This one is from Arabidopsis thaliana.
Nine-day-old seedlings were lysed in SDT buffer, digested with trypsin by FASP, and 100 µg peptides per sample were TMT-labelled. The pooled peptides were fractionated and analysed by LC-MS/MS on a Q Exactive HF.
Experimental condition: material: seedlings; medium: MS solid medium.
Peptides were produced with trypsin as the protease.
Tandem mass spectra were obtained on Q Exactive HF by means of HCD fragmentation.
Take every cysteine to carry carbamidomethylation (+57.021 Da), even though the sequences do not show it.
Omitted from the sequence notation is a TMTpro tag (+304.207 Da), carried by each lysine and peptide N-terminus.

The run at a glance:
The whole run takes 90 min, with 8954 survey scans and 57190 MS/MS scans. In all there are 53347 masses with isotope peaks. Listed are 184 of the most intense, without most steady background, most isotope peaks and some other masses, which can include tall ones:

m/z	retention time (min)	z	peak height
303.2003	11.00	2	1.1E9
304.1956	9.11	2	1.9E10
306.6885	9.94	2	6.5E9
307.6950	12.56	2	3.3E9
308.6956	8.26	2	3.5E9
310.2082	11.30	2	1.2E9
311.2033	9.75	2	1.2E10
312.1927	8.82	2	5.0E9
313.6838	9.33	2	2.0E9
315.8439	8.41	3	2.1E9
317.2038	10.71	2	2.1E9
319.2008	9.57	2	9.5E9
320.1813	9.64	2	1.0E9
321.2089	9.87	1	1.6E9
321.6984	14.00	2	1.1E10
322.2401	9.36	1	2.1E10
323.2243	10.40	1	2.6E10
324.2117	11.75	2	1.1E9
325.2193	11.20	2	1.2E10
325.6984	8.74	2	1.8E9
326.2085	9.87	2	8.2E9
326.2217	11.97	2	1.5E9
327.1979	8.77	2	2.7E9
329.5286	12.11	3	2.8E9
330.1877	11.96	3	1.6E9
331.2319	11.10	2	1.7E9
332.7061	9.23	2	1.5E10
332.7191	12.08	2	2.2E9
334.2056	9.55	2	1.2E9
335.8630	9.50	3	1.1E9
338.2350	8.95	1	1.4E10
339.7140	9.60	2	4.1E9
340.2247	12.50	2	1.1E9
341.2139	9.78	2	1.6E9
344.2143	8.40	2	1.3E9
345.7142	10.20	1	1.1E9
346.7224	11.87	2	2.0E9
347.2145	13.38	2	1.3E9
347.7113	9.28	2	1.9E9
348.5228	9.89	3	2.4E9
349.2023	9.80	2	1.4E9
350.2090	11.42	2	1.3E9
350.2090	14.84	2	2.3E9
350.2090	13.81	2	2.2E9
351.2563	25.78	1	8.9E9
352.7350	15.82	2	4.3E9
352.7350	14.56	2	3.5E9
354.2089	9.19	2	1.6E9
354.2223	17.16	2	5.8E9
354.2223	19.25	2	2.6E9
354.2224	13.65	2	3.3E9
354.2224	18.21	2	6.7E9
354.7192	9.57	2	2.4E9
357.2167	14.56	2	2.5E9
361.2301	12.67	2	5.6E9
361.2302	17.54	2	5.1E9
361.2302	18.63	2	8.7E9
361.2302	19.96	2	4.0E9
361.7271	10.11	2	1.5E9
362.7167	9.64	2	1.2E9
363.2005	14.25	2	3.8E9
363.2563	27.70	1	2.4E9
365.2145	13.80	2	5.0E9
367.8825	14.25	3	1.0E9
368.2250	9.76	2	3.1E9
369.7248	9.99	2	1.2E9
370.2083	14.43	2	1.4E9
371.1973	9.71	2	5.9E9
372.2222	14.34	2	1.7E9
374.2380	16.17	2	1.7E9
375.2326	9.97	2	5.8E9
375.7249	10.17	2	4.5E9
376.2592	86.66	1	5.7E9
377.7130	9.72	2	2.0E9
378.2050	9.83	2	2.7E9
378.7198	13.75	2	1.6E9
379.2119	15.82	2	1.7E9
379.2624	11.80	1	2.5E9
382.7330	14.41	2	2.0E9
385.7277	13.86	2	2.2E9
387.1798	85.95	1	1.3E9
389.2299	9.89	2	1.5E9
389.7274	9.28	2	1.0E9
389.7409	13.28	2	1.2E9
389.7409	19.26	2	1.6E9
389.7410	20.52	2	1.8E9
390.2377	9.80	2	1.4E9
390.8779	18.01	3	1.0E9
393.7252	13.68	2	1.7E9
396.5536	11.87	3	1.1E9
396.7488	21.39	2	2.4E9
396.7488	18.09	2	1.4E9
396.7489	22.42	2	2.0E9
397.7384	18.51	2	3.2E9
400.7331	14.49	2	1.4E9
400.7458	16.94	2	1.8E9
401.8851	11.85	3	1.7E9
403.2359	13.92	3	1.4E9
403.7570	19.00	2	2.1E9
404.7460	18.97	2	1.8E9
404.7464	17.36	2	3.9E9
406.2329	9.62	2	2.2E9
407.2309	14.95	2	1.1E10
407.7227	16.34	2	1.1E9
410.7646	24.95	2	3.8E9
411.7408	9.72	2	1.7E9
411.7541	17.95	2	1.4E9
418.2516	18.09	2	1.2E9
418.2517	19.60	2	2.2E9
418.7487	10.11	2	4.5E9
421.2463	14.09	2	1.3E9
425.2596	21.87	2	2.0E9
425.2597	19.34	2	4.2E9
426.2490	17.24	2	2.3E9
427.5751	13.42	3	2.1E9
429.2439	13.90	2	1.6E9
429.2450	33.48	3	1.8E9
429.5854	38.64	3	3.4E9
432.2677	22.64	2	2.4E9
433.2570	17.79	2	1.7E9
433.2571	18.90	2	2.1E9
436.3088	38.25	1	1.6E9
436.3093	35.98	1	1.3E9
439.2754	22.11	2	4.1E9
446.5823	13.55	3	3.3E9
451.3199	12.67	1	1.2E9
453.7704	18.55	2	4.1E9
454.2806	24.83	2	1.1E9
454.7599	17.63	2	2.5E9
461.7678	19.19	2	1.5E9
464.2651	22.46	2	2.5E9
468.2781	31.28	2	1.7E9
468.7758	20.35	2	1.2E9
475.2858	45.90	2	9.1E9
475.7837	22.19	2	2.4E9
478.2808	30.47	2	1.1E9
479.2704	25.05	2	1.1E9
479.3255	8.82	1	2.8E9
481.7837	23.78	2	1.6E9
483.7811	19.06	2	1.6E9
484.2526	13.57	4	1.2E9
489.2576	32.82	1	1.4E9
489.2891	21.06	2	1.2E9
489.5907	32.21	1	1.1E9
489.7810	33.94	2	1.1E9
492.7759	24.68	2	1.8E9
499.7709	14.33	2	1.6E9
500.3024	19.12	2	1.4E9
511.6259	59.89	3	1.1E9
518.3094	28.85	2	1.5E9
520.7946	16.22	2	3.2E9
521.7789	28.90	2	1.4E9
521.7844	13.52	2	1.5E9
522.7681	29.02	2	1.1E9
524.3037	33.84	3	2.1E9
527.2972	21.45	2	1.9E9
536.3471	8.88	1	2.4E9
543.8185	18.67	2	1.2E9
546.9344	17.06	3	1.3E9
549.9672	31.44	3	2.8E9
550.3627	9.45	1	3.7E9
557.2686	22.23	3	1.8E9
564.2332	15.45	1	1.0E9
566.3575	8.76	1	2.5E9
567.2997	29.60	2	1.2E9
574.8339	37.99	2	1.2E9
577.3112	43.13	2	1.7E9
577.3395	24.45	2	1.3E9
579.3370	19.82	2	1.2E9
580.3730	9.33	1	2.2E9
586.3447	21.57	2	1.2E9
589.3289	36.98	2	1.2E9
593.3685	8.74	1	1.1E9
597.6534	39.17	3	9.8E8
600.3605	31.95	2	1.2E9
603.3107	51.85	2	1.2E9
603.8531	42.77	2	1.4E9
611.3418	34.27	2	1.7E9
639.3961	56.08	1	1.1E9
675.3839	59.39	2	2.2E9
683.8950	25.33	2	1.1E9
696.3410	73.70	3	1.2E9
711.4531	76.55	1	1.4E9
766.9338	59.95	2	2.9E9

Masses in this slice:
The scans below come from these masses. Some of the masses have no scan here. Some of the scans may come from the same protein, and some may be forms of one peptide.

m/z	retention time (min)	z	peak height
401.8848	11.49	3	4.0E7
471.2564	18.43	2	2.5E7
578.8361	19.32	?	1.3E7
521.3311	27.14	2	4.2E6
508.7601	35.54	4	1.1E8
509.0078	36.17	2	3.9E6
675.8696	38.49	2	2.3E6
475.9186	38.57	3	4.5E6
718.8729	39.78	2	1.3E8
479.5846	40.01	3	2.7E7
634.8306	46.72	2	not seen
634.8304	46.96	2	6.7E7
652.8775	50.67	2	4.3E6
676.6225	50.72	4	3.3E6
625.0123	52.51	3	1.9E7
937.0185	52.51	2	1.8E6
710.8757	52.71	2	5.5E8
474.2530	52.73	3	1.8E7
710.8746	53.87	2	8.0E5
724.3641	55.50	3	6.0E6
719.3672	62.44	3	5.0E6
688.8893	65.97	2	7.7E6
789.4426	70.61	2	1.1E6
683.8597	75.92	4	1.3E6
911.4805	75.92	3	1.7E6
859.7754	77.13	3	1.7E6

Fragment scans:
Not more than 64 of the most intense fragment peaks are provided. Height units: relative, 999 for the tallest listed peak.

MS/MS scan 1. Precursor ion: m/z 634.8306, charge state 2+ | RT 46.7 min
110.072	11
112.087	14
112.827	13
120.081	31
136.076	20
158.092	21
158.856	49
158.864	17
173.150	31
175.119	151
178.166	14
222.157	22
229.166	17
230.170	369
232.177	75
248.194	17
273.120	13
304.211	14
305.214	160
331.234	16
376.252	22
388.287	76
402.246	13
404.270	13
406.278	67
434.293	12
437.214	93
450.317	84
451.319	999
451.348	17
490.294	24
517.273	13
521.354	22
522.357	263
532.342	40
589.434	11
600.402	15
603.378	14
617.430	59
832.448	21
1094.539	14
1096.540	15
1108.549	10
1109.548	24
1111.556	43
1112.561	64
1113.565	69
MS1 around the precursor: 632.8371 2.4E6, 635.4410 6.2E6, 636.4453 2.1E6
Top hit: ANLNDFDR - fairly confident
Interpreted peaks: imm R-NH3 112.087 | imm F 120.081 | y1-NH3 158.092 | y1 175.119 | y2-NH3 273.120 | tag ion 305.214 | b1 376.252 | y3 437.214 | b2 490.294 | b3 603.378 | b5 832.448 | b7 1094.539

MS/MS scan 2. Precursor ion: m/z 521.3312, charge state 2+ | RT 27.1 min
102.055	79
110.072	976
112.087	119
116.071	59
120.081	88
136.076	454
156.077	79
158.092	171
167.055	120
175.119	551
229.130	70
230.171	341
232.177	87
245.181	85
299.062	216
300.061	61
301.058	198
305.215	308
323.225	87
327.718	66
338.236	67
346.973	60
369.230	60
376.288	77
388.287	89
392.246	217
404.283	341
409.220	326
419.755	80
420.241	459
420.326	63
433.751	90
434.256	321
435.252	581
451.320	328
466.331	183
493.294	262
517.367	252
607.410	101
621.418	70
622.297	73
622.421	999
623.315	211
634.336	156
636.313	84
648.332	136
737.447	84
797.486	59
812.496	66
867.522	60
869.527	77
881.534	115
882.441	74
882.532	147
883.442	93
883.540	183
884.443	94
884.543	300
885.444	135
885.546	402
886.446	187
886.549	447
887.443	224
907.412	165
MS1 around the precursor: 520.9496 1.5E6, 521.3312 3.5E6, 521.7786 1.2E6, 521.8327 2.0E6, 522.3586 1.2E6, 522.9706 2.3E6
Top hit: no reliable match

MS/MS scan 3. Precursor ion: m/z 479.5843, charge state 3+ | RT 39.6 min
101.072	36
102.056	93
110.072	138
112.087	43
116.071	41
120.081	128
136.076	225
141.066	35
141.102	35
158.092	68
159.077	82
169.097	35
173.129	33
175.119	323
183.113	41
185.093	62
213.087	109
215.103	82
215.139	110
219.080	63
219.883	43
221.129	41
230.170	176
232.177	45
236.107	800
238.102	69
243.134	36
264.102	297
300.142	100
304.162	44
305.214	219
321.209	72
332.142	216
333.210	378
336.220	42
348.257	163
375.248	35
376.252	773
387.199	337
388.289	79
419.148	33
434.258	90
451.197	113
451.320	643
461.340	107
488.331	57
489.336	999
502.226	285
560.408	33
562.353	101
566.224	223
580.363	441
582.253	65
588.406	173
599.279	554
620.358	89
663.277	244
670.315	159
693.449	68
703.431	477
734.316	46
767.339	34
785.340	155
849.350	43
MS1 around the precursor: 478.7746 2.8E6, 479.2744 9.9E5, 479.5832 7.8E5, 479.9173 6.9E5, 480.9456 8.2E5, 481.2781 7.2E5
Top hit: ALVDAPDM[+15.9949]ER - confident
Interpreted peaks: imm E 102.056 | imm R-NH3 112.087 | y1-NH3 158.092 | y1 175.119 | y5-CH4SO²⁺ 300.142 | y2 304.162 | tag ion 305.214 | y5²⁺ 332.142 | a1 348.257 | b1 376.252 | y3-CH4SO 387.199 | y3 451.197 | a2 461.340 | b2 489.336 | y4-CH4SO 502.226 | a3 560.408 | y4 566.224 | b3 588.406 | y5-CH4SO 599.279 | y5 663.277 | y6-CH4SO 670.315 | b4 703.431 | y6 734.316 | y7-CH4SO 785.340

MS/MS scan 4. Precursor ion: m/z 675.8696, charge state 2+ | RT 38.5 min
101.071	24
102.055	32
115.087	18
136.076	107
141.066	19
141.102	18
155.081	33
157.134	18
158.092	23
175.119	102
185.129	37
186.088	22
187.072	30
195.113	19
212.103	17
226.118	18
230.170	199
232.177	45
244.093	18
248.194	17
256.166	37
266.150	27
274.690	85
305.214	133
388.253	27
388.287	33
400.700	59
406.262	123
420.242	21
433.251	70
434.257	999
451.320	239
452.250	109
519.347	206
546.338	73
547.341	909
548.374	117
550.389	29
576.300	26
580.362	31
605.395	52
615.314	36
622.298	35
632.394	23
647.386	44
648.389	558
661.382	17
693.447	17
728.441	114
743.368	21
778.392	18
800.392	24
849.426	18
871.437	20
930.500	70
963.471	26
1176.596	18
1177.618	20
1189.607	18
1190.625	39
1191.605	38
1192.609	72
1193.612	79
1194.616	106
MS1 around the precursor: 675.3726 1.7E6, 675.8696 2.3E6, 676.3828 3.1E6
Top hit: DSDVGANVIR as its M+1 isotope - leaning
Interpreted peaks: y1-NH3 158.092 | y1 175.119 | tag ion 305.214 | b1 420.242 | b3 622.298 | y7 728.441 | b5 778.392 | b6 849.426 | y9 930.500 | b7 963.471

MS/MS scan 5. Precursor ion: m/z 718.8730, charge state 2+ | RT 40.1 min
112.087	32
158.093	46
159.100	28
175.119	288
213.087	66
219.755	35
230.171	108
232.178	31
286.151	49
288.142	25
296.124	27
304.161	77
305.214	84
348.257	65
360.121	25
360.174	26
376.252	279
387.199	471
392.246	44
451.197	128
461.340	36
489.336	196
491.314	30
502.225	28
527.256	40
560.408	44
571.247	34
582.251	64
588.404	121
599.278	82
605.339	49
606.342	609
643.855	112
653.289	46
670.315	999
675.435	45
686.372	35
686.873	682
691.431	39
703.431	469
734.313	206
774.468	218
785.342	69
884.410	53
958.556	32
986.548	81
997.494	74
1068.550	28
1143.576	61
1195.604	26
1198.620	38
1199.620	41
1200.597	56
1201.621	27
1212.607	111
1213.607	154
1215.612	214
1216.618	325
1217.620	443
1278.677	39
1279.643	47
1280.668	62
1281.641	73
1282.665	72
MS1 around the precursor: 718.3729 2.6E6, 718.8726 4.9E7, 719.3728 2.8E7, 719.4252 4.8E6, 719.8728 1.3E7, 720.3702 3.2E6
Same neutral mass as scan 3, in a different charge state and at about the same time. Recurring here: scan 3's b1, b2, b3, b4, y1, y2, y3 and y6.
Top hit: ALVDAPDM[+15.9949]ER - confident
Interpreted peaks: imm R-NH3 112.087 | y1-NH3 158.093 | y1 175.119 | y2-H2O 286.151 | y2 304.161 | tag ion 305.214 | a1 348.257 | PDM[+15.9949] internal 360.121 | b1 376.252 | y3-CH4SO 387.199 | y3 451.197 | a2 461.340 | b2 489.336 | y4-CH4SO 502.225 | a3 560.408 | b3 588.404 | y5-CH4SO 599.278 | y6-CH4SO 670.315 | a4 675.435 | precursor-CH4SO²⁺ 686.873 | b4 703.431 | y6 734.313 | b5 774.468 | y7-CH4SO 785.342 | y8-CH4SO 884.410 | a7 958.556 | b7 986.548 | y9-CH4SO 997.494 | b9-CH4SO 1198.620 | b9-CH4SO M+1 1199.620

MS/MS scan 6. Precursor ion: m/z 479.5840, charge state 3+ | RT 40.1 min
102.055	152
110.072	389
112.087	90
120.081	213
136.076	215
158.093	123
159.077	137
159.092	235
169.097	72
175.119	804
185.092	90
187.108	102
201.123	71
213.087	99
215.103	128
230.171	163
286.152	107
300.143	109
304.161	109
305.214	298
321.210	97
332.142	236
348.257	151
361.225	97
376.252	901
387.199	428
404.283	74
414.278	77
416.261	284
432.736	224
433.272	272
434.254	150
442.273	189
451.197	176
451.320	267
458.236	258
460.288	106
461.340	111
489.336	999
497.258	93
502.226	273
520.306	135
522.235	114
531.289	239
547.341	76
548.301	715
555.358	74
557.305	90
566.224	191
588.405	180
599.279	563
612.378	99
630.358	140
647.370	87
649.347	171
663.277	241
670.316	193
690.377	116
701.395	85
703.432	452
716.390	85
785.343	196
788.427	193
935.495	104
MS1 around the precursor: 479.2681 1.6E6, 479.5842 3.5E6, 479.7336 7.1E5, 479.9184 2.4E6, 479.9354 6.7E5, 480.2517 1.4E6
The same precursor as scan 3. Recurring here: scan 3's b3, b4, y1, y2, y3, y4, y5 and y5²⁺.
Top hit: ALVDAPDM[+15.9949]ER - confident
Interpreted peaks: imm E 102.055 | imm R-NH3 112.087 | y1-NH3 158.093 | y1 175.119 | y2-H2O 286.152 | y5-CH4SO²⁺ 300.143 | y2 304.161 | tag ion 305.214 | y5²⁺ 332.142 | a1 348.257 | b1 376.252 | y3-CH4SO 387.199 | y3 451.197 | a2 461.340 | b2 489.336 | y4-CH4SO 502.226 | y4 566.224 | b3 588.405 | y5-CH4SO 599.279 | y5 663.277 | y6-CH4SO 670.316 | b4 703.432 | y7-CH4SO 785.343
Looks chimeric with: QDVSAVDLQR (3+, m/z 478.93): y3 416.261 | y4 531.289 | b2 548.301 | y5 630.358 | b3 647.370 | y6 701.395 | y7 788.427

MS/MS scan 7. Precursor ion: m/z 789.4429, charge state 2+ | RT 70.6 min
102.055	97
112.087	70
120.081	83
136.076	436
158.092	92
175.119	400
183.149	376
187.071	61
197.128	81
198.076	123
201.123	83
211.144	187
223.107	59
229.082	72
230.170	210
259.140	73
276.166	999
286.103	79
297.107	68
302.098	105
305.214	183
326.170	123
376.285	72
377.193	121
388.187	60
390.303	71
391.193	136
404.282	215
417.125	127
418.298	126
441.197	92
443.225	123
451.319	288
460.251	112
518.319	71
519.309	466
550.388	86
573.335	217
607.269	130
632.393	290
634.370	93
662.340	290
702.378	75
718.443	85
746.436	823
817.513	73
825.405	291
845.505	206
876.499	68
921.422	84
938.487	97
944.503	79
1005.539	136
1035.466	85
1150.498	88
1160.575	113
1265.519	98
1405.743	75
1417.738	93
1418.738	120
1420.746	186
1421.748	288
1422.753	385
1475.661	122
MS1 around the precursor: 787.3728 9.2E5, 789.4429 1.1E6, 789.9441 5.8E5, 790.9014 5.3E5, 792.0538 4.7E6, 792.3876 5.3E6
Top hit: LSELEELPSTR - confident
Interpreted peaks: imm E 102.055 | imm R-NH3 112.087 | y1-NH3 158.092 | y1 175.119 | y2-NH3 259.140 | y2 276.166 | tag ion 305.214 | a1 390.303 | b1 418.298 | y4-NH3 443.225 | y4 460.251 | y5 573.335 | b3 634.370 | y6 702.378 | b5 876.499 | y8 944.503 | b6 1005.539 | y10 1160.575

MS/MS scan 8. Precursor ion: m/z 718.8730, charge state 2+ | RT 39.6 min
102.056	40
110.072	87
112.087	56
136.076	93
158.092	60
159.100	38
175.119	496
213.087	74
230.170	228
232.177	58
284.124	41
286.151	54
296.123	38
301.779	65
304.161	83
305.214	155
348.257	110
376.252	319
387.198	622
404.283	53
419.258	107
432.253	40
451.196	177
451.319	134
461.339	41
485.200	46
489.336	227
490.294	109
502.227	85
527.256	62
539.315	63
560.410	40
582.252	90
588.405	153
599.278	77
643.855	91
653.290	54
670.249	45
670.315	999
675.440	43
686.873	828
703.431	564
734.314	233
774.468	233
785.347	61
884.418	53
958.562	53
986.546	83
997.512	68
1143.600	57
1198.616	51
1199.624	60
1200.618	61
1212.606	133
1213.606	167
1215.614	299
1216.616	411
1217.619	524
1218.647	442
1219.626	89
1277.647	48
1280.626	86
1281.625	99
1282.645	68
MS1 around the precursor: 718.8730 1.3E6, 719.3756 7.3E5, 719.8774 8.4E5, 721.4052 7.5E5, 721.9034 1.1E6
The same precursor as scan 5. The peaks in common include that scan's b3, b4, b5, b7, y1, y2, y3 and y6.
Top hit: ALVDAPDM[+15.9949]ER - confident
Interpreted peaks: imm E 102.056 | imm R-NH3 112.087 | y1-NH3 158.092 | y1 175.119 | DAP internal 284.124 | y2-H2O 286.151 | y2 304.161 | tag ion 305.214 | a1 348.257 | b1 376.252 | y3-CH4SO 387.198 | y3 451.196 | a2 461.339 | b2 489.336 | y4-CH4SO 502.227 | a3 560.410 | b3 588.405 | y5-CH4SO 599.278 | y6-CH4SO 670.315 | a4 675.440 | precursor-CH4SO²⁺ 686.873 | b4 703.431 | y6 734.314 | b5 774.468 | y7-CH4SO 785.347 | b7 986.546

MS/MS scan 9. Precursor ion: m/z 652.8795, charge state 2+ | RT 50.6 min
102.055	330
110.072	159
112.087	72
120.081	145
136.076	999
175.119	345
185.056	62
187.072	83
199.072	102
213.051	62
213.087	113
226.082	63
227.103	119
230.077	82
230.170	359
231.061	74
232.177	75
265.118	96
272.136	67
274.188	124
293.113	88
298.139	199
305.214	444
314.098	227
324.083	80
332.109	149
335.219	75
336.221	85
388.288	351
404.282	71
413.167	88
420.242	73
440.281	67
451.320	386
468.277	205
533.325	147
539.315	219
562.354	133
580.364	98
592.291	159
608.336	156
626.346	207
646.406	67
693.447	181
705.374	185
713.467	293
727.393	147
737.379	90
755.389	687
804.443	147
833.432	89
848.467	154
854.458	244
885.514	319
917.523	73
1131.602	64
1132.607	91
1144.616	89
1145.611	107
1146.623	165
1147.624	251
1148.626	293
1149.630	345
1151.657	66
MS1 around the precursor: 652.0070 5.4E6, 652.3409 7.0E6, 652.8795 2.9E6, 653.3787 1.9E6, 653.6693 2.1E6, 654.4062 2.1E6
Top hit: DGDIVLVNR - fairly confident
Interpreted peaks: imm R-NH3 112.087 | y1 175.119 | y2-NH3 272.136 | tag ion 305.214 | b1 420.242 | b3 592.291 | b4 705.374 | y6 713.467 | b5 804.443 | y8 885.514 | b6 917.523

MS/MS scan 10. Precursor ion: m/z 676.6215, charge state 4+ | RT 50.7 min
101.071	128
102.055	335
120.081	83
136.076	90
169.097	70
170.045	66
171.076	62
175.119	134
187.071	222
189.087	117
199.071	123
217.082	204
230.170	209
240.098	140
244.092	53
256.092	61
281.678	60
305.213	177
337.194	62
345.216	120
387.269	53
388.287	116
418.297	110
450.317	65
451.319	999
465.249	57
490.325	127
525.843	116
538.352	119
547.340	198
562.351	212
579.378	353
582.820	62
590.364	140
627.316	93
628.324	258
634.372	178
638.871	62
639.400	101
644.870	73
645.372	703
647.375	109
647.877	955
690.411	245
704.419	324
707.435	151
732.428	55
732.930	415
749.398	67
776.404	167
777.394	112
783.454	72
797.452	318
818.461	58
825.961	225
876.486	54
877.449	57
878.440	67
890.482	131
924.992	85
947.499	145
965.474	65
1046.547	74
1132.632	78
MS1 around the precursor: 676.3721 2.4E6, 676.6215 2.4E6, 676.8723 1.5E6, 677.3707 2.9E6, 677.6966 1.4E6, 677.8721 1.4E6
Top hit: KLEAEDLGEGESEQQK as its M+1 isotope - confident
Interpreted peaks: imm Q 101.071 | imm E 102.055 | GE internal 187.071 | ES-CO internal 189.087 | ES-H2O internal 199.071 | ES internal 217.082 | GEG internal 244.092 | y2-NH3²⁺ 281.678 | tag ion 305.213 | y1 451.319 | b3²⁺ 490.325 | b4²⁺ 525.843 | y2-NH3 562.351 | y2 579.378 | b5²⁺ 590.364 | b6-H2O²⁺ 638.871 | b6²⁺ 647.877 | y3-NH3 690.411 | b7²⁺ 704.419 | y3 707.435 | b8²⁺ 732.930 | b9²⁺ 797.452 | y4-H2O 818.461 | b10²⁺ 825.961 | b11²⁺ 890.482 | b12-H2O²⁺ 924.992

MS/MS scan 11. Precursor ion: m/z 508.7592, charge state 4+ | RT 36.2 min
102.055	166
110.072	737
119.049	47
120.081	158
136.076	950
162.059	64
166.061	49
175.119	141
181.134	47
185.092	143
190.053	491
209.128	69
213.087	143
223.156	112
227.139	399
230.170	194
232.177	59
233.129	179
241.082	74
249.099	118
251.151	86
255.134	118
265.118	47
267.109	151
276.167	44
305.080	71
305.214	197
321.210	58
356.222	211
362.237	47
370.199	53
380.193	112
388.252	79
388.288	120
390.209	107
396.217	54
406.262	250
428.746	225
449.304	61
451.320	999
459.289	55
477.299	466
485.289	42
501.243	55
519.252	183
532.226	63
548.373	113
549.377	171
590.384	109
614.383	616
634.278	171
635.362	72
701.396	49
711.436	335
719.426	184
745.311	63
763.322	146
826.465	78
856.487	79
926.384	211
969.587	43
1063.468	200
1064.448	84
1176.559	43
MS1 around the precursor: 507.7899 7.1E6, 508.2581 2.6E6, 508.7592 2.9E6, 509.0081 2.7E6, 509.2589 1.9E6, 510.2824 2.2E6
Top hit: TAIEHIHYEDENTR - confident
Interpreted peaks: imm E 102.055 | imm H 110.072 | imm Y 136.076 | y1 175.119 | y2 276.167 | tag ion 305.214 | IEH internal 380.193 | y3 390.209 | b1 406.262 | b5²⁺ 428.746 | a2 449.304 | b2-H2O 459.289 | b2 477.299 | b6²⁺ 485.289 | y4-H2O 501.243 | y4 519.252 | y8²⁺ 532.226 | b3 590.384 | y5 634.278 | b4 719.426 | y6-H2O 745.311 | y6 763.322 | b5 856.487 | y7 926.384

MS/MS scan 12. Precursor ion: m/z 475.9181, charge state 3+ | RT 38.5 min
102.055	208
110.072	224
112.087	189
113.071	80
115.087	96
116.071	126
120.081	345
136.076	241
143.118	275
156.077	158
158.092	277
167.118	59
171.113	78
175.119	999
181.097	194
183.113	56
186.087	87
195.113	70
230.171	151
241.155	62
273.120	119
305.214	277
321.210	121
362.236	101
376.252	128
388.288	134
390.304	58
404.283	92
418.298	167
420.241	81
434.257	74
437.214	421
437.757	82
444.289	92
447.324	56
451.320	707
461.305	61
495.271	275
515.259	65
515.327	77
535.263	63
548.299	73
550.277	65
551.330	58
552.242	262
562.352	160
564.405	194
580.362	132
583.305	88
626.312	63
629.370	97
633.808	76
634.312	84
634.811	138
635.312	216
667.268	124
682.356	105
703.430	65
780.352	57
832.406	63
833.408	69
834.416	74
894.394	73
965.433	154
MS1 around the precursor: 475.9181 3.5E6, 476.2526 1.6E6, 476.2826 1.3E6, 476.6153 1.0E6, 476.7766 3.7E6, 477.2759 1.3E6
Top hit: RANLN[+0.9840]DFDR - confident
Interpreted peaks: imm R-NH3 112.087 | imm F 120.081 | y1-NH3 158.092 | y1 175.119 | y2-NH3 273.120 | tag ion 305.214 | y3 437.214 | b5²⁺ 437.757 | b6²⁺ 495.271 | b2-NH3 515.327 | y4 552.242 | b8²⁺ 626.312 | b3-NH3 629.370 | y5 667.268 | y6 780.352 | y7 894.394 | y8 965.433

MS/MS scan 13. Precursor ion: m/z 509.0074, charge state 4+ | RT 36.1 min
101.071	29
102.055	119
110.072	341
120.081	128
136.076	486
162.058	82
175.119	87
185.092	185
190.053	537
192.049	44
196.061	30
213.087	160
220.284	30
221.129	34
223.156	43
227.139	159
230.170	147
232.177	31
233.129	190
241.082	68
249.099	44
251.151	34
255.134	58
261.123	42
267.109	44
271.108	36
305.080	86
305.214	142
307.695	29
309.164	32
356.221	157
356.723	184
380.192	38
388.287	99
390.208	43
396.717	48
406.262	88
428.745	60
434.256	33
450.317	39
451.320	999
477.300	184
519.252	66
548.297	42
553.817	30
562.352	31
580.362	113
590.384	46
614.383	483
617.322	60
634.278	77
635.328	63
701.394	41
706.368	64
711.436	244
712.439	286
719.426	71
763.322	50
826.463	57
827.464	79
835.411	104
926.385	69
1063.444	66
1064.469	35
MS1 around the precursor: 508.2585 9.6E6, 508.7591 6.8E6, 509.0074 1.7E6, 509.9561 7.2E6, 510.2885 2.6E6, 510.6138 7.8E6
Top hit: TAIEHIHYEDENTR as its M+1 isotope - confident
Interpreted peaks: imm E 102.055 | imm H 110.072 | imm Y 136.076 | y1 175.119 | tag ion 305.214 | IEH internal 380.192 | y3 390.208 | b1 406.262 | b5²⁺ 428.745 | b2 477.300 | y4 519.252 | b7²⁺ 553.817 | b3 590.384 | y5 634.278 | b4 719.426 | y6 763.322 | y7 926.385 | y8 1063.444

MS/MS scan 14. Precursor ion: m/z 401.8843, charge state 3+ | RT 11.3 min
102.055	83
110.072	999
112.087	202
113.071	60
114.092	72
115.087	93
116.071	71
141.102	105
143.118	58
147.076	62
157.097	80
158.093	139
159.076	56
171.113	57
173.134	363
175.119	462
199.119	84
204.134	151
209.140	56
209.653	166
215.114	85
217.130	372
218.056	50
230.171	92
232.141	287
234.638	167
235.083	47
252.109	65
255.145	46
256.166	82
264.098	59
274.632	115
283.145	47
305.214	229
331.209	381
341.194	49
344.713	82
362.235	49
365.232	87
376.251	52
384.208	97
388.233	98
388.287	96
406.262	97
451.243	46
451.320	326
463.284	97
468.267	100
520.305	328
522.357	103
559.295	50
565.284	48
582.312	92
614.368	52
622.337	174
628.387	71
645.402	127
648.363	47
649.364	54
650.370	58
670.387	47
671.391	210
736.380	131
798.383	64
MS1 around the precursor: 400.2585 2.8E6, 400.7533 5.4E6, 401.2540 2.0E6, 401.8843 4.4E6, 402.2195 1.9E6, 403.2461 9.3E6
Top hit: TTN[+0.9840]NHVGR - confident
Interpreted peaks: imm H 110.072 | imm R-NH3 112.087 | y1-NH3 158.093 | y1 175.119 | y2-NH3 215.114 | y2 232.141 | y4²⁺ 234.638 | y5-NH3²⁺ 283.145 | tag ion 305.214 | y3 331.209 | b1 406.262 | y4-NH3 451.243 | y4 468.267 | y5-NH3 565.284 | y5 582.312 | b3 622.337 | b4 736.380 | y7 798.383

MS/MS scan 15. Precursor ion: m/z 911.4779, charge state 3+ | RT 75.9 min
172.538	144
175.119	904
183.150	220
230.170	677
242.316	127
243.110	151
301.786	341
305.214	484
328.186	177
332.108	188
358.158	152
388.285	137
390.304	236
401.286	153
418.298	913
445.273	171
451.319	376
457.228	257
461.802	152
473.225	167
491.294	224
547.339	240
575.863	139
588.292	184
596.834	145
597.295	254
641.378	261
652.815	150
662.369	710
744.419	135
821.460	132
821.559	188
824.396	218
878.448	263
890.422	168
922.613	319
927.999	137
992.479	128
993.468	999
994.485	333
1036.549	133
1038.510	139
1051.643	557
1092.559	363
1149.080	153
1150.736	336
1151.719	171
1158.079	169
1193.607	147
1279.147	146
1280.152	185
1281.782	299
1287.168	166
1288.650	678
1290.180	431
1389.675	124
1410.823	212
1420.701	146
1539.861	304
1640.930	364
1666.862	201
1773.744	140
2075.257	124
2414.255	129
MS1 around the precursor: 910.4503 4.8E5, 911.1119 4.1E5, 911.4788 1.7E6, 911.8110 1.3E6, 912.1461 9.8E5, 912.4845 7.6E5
Top hit: IEDTDDVTEEMVETTLKR - confident
Interpreted peaks: y1 175.119 | tag ion 305.214 | DTD internal 332.108 | a1 390.304 | b1 418.298 | y5²⁺ 461.802 | b2 547.339 | y7²⁺ 575.863 | y8²⁺ 641.378 | b3 662.369 | y4 821.559 | b5 878.448 | y5 922.613 | y13²⁺ 927.999 | b6 993.468 | y6 1051.643 | b7 1092.559 | y17-H2O²⁺ 1149.080 | y7 1150.736 | y17²⁺ 1158.079 | b8 1193.607 | y8 1281.782 | y9 1410.823 | y10 1539.861

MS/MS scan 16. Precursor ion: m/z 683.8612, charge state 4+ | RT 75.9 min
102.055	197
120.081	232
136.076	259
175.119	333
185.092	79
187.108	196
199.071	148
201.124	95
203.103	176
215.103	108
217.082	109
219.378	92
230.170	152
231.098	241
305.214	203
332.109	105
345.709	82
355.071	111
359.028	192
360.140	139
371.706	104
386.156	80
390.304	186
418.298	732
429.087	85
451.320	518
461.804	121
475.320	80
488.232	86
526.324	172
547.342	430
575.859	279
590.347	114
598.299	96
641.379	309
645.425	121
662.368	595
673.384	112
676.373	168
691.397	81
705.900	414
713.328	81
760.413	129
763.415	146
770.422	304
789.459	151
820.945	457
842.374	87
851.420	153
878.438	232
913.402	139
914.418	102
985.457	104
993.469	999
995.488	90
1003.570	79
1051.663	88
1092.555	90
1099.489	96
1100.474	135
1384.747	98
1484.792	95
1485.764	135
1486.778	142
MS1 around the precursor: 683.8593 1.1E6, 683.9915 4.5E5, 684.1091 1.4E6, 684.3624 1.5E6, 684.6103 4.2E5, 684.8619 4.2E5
The same neutral mass as scan 15, in a different charge state and at about the same time. Shared peaks include that scan's b2, b3, b5, b6, y1, y5²⁺, y7²⁺ and y8²⁺.
Top hit: IEDTDDVTEEMVETTLKR - confident
Interpreted peaks: imm E 102.055 | y1 175.119 | TT-H2O internal 185.092 | DV-CO internal 187.108 | DT-H2O internal 199.071 | VT internal 201.124 | TT internal 203.103 | DV internal 215.103 | DT internal 217.082 | TE internal 231.098 | tag ion 305.214 | DTD internal 332.109 | TEE internal 360.140 | a1 390.304 | b1 418.298 | y5²⁺ 461.804 | y6²⁺ 526.324 | b2 547.342 | y7²⁺ 575.859 | y8²⁺ 641.379 | b3 662.368 | y9²⁺ 705.900 | b4 763.415 | y10²⁺ 770.422 | y11²⁺ 820.945 | b5 878.438 | b6 993.469

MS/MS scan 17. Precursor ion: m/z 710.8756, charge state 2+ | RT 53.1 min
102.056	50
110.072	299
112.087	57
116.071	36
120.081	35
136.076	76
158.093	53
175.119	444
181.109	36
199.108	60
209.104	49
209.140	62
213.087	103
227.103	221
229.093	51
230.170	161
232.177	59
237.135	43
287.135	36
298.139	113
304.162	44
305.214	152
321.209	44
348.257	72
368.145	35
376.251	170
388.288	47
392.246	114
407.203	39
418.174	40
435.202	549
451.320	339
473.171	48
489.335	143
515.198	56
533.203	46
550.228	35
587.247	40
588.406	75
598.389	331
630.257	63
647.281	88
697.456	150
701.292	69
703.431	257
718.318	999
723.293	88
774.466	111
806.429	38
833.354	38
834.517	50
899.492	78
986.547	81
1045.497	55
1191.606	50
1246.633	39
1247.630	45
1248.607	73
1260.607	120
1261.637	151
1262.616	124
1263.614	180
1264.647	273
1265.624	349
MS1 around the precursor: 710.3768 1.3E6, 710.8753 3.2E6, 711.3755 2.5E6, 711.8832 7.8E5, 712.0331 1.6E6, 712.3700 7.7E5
Against scan 6, the neutral mass is about 15.99 Da lighter. The peaks in common include that scan's b1, b2, b3, b4, y1 and y2. Shifted by that mass: that scan's y3 to 435.202, y4 to 550.228, y5 to 647.281.
Top hit: ALVDAPDMER - confident
Interpreted peaks: imm E 102.056 | imm R-NH3 112.087 | y1-NH3 158.093 | y1 175.119 | PD internal 213.087 | y2-NH3 287.135 | y2 304.162 | tag ion 305.214 | a1 348.257 | b1 376.251 | y3-NH3 418.174 | y3 435.202 | PDME internal 473.171 | b2 489.335 | y4-NH3 533.203 | y4 550.228 | b3 588.406 | y5-NH3 630.257 | y5 647.281 | y6-NH3 701.292 | b4 703.431 | y6 718.318 | b5 774.466 | b7 986.547 | y9 1045.497 | b9 1246.633 | b9 M+1 1247.630

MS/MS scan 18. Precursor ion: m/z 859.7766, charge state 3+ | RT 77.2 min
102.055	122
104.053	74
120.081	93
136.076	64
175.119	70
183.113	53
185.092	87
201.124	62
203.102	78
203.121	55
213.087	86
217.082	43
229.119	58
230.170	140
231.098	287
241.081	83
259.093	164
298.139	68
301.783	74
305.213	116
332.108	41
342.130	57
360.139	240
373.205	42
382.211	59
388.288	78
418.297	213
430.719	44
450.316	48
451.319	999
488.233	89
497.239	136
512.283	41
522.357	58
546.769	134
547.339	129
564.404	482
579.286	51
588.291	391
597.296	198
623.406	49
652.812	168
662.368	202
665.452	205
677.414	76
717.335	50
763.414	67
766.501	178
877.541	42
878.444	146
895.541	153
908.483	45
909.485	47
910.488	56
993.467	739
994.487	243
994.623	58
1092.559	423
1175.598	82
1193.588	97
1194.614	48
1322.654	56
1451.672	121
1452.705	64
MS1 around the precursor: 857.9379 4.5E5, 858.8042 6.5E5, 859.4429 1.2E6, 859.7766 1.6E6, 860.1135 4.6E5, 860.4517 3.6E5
Top hit: IEDTDDVTEEMVETTLK as its M+1 isotope - confident
Interpreted peaks: imm E 102.055 | imm M 104.053 | VT-H2O internal 183.113 | TT-H2O internal 185.092 | VT internal 201.124 | TT internal 203.102 | TE-H2O internal 213.087 | DT internal 217.082 | VE internal 229.119 | TE internal 231.098 | EE-H2O internal 241.081 | EE internal 259.093 | tag ion 305.213 | DTD internal 332.108 | TEE-H2O internal 342.130 | TEE internal 360.139 | b1 418.297 | y1 451.319 | b2 547.339 | y2 564.404 | b3 662.368 | y3 665.452 | b4 763.414 | y4 766.501 | y5-H2O 877.541 | b5 878.444 | y5 895.541 | b6 993.467 | b8 1193.588 | b10 1451.672

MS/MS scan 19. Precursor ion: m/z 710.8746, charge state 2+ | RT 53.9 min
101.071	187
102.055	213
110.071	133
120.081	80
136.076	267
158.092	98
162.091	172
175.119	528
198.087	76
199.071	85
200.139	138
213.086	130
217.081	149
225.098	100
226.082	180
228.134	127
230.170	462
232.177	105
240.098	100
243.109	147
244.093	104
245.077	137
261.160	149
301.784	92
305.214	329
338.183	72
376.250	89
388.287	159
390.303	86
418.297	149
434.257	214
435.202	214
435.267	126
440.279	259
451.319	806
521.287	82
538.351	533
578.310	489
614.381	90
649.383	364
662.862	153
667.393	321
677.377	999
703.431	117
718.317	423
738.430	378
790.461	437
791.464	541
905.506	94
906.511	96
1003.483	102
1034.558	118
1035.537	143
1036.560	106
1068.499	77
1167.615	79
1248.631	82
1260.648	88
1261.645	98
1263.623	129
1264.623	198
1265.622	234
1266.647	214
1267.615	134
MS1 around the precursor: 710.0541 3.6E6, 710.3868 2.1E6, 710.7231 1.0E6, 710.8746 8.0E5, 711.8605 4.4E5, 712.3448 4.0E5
Same precursor as scan 17. The peaks in common include that scan's b1, b4, y1, y3 and y6.
Top hit: ALVDAPDMER - fairly confident
Interpreted peaks: imm E 102.055 | y1-NH3 158.092 | y1 175.119 | tag ion 305.214 | b1 376.250 | y3 435.202 | b4 703.431 | y6 718.317
Looks chimeric with: ESGVINEQNLAESK (3+, m/z 709.39): y1 451.319 | b2 521.287 | y2 538.351 | b3 578.310 | y3 667.393 | b4 677.377 | y4 738.430 | b5 790.461

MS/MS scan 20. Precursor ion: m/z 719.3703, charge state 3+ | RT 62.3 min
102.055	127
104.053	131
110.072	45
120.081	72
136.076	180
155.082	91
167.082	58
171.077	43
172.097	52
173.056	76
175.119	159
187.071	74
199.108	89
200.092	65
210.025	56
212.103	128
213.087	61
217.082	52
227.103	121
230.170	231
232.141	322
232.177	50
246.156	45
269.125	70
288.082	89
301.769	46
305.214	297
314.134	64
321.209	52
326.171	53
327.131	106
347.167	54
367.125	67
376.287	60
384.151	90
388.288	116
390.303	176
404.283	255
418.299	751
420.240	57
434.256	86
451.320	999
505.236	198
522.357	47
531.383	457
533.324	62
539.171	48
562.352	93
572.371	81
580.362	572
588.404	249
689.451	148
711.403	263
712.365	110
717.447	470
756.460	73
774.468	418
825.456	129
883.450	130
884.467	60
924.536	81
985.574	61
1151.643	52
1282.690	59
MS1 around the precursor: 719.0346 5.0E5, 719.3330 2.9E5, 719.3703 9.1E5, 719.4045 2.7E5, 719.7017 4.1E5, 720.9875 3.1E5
Top hit: LLGEGPNDGDGDMEK as its M+1 isotope - confident
Interpreted peaks: imm E 102.055 | imm M 104.053 | GP internal 155.082 | DG internal 173.056 | GE internal 187.071 | PN internal 212.103 | GPN internal 269.125 | DGD internal 288.082 | tag ion 305.214 | PND internal 327.131 | GPND internal 384.151 | a1 390.303 | b1 418.299 | y1 451.320 | b2 531.383 | y2-H2O 562.352 | y2 580.362 | b3 588.404 | a4 689.451 | y3 711.403 | b4 717.447 | b5-H2O 756.460 | b5 774.468 | y5 883.450

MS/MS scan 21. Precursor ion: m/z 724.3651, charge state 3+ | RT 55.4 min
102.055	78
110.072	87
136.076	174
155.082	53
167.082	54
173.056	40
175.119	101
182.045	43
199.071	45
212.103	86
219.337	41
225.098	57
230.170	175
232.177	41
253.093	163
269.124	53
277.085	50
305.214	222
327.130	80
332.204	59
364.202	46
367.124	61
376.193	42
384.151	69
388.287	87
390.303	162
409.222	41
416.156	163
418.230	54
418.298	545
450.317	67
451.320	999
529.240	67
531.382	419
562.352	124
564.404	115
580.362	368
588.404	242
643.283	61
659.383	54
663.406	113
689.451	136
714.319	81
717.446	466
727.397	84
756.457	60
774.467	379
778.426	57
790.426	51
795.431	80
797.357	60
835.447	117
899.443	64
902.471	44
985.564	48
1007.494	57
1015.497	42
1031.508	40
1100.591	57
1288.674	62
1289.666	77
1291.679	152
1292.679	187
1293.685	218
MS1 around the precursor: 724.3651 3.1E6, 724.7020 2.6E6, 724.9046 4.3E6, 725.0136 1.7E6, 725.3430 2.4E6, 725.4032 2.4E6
Top hit: LLGEGPNDGDGDM[+15.9949]EK - confident
Interpreted peaks: imm E 102.055 | GP internal 155.082 | DG internal 173.056 | PN internal 212.103 | GPN internal 269.124 | M[+15.9949]E internal 277.085 | tag ion 305.214 | PND internal 327.130 | y3-CH4SO²⁺ 332.204 | y3²⁺ 364.202 | GPND internal 384.151 | a1 390.303 | b1 418.298 | y1 451.320 | b2 531.382 | y2-H2O 562.352 | y2 580.362 | b3 588.404 | a4 689.451 | b4 717.446 | y3 727.397 | b5-H2O 756.457 | b5 774.467 | y4-CH4SO 778.426 | y5-CH4SO 835.447 | y5 899.443 | b7 985.564 | y7-CH4SO 1007.494 | b8 1100.591
Looks chimeric with: LENEVGNITR (2+, m/z 724.91): y1 175.119 | y6 659.383 | b4 790.426 | y8 902.471 | y9 1031.508

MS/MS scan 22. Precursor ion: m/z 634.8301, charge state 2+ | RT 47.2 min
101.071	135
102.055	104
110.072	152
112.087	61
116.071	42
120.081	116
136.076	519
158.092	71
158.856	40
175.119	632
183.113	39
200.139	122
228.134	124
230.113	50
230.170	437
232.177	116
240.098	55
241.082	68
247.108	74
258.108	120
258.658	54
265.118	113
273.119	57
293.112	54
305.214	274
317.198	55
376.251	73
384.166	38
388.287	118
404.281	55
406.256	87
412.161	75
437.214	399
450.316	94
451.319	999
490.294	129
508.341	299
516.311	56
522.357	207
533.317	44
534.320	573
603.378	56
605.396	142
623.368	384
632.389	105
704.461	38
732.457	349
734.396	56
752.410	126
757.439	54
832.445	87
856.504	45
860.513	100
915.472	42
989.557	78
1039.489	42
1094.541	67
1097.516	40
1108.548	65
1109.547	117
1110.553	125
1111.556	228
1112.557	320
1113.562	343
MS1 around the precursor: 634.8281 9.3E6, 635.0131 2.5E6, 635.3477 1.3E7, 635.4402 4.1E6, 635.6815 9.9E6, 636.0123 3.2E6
Same precursor as scan 1. Shared peaks include scan 1's b1, b2, b3, b5, b7, y1 and y3.
Top hit: ANLNDFDR - confident
Interpreted peaks: imm R-NH3 112.087 | imm F 120.081 | y1-NH3 158.092 | y1 175.119 | y2-NH3 273.119 | tag ion 305.214 | b1 376.251 | y3 437.214 | b2 490.294 | b3 603.378 | b5 832.445 | b7 1094.541

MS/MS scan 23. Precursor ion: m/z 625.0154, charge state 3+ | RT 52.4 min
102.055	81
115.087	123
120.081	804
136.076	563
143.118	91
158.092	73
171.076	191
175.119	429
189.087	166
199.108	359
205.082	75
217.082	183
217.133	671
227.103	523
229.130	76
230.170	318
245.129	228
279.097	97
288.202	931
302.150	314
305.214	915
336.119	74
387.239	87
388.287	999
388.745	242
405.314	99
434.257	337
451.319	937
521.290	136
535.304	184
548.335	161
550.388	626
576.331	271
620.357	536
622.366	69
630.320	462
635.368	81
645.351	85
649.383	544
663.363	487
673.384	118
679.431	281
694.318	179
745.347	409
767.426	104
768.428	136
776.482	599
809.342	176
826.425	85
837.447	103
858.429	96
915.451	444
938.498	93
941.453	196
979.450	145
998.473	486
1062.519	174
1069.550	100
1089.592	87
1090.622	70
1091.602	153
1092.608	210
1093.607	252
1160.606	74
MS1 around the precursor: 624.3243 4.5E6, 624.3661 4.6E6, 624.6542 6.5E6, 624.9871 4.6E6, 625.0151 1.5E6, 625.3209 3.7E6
Top hit: ETQYDGVPEVK - fairly confident
Interpreted peaks: imm E 102.055 | imm Y 136.076 | tag ion 305.214 | YDG internal 336.119 | y4²⁺ 388.745 | b1 434.257 | y1 451.319 | b2 535.304 | y2 550.388 | a3 635.368 | b3-H2O 645.351 | b3 663.363 | y3 679.431 | y4 776.482 | b4 826.425 | b5 941.453 | b6 998.473

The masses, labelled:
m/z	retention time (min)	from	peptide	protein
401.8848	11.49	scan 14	TTN[+0.9840]NHVGR	CAS1
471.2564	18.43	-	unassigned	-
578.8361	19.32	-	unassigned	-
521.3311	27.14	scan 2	unassigned	-
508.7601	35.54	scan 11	TAIEHIHYEDENTR	CAS1
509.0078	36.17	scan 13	TAIEHIHYEDENTR as its M+1 isotope	CAS1
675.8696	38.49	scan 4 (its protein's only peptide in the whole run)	DSDVGANVIR as its M+1 isotope (uncertain)	NRPA1, if the peptide is right (rests on one peptide)
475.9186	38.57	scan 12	RANLN[+0.9840]DFDR	RPL14B
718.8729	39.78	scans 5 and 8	ALVDAPDM[+15.9949]ER	RPL14B (or a close relative)
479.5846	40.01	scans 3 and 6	ALVDAPDM[+15.9949]ER	RPL14B (or a close relative)
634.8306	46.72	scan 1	ANLNDFDR	RPL14B
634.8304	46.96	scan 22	ANLNDFDR	RPL14B
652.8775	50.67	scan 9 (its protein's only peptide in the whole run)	DGDIVLVNR	NRPA1 (rests on one peptide)
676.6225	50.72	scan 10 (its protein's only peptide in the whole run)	KLEAEDLGEGESEQQK as its M+1 isotope	RH5 (rests on one peptide)
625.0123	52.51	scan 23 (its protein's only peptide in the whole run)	ETQYDGVPEVK	At1g50450/F11F12_20 (Q94BZ0) (rests on one peptide)
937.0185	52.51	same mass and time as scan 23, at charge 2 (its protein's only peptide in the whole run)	ETQYDGVPEVK	At1g50450/F11F12_20 (Q94BZ0) (rests on one peptide)
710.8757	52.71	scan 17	ALVDAPDMER	RPL14B (or a close relative)
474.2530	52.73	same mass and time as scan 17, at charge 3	ALVDAPDMER	RPL14B (or a close relative)
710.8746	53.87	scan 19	ALVDAPDMER	RPL14B (or a close relative)
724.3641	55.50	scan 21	LLGEGPNDGDGDM[+15.9949]EK	CAS1
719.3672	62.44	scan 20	LLGEGPNDGDGDMEK as its M+1 isotope	CAS1
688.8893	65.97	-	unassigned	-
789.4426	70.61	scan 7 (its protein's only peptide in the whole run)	LSELEELPSTR	CHR12 (rests on one peptide)
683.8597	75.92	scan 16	IEDTDDVTEEMVETTLKR	CAS1
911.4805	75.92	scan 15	IEDTDDVTEEMVETTLKR	CAS1
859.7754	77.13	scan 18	IEDTDDVTEEMVETTLK as its M+1 isotope	CAS1

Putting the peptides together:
- Scans 1, 3, 5, 6, 8, 12, 17, 19 and 22: 3 peptides of Large ribosomal subunit protein eL14y (RPL14B, Q9T043). These scans cover residues 36-45 and 99-107 of its 134 residues. 1 of the peptides could also come from a close relative.
- Scans 11, 13, 14, 15, 16, 18, 20 and 21: 5 peptides of Cycloartenol synthase (CAS1, P38605). These scans cover residues 16-23, 82-99, 186-200 and 348-361 of its 759 residues.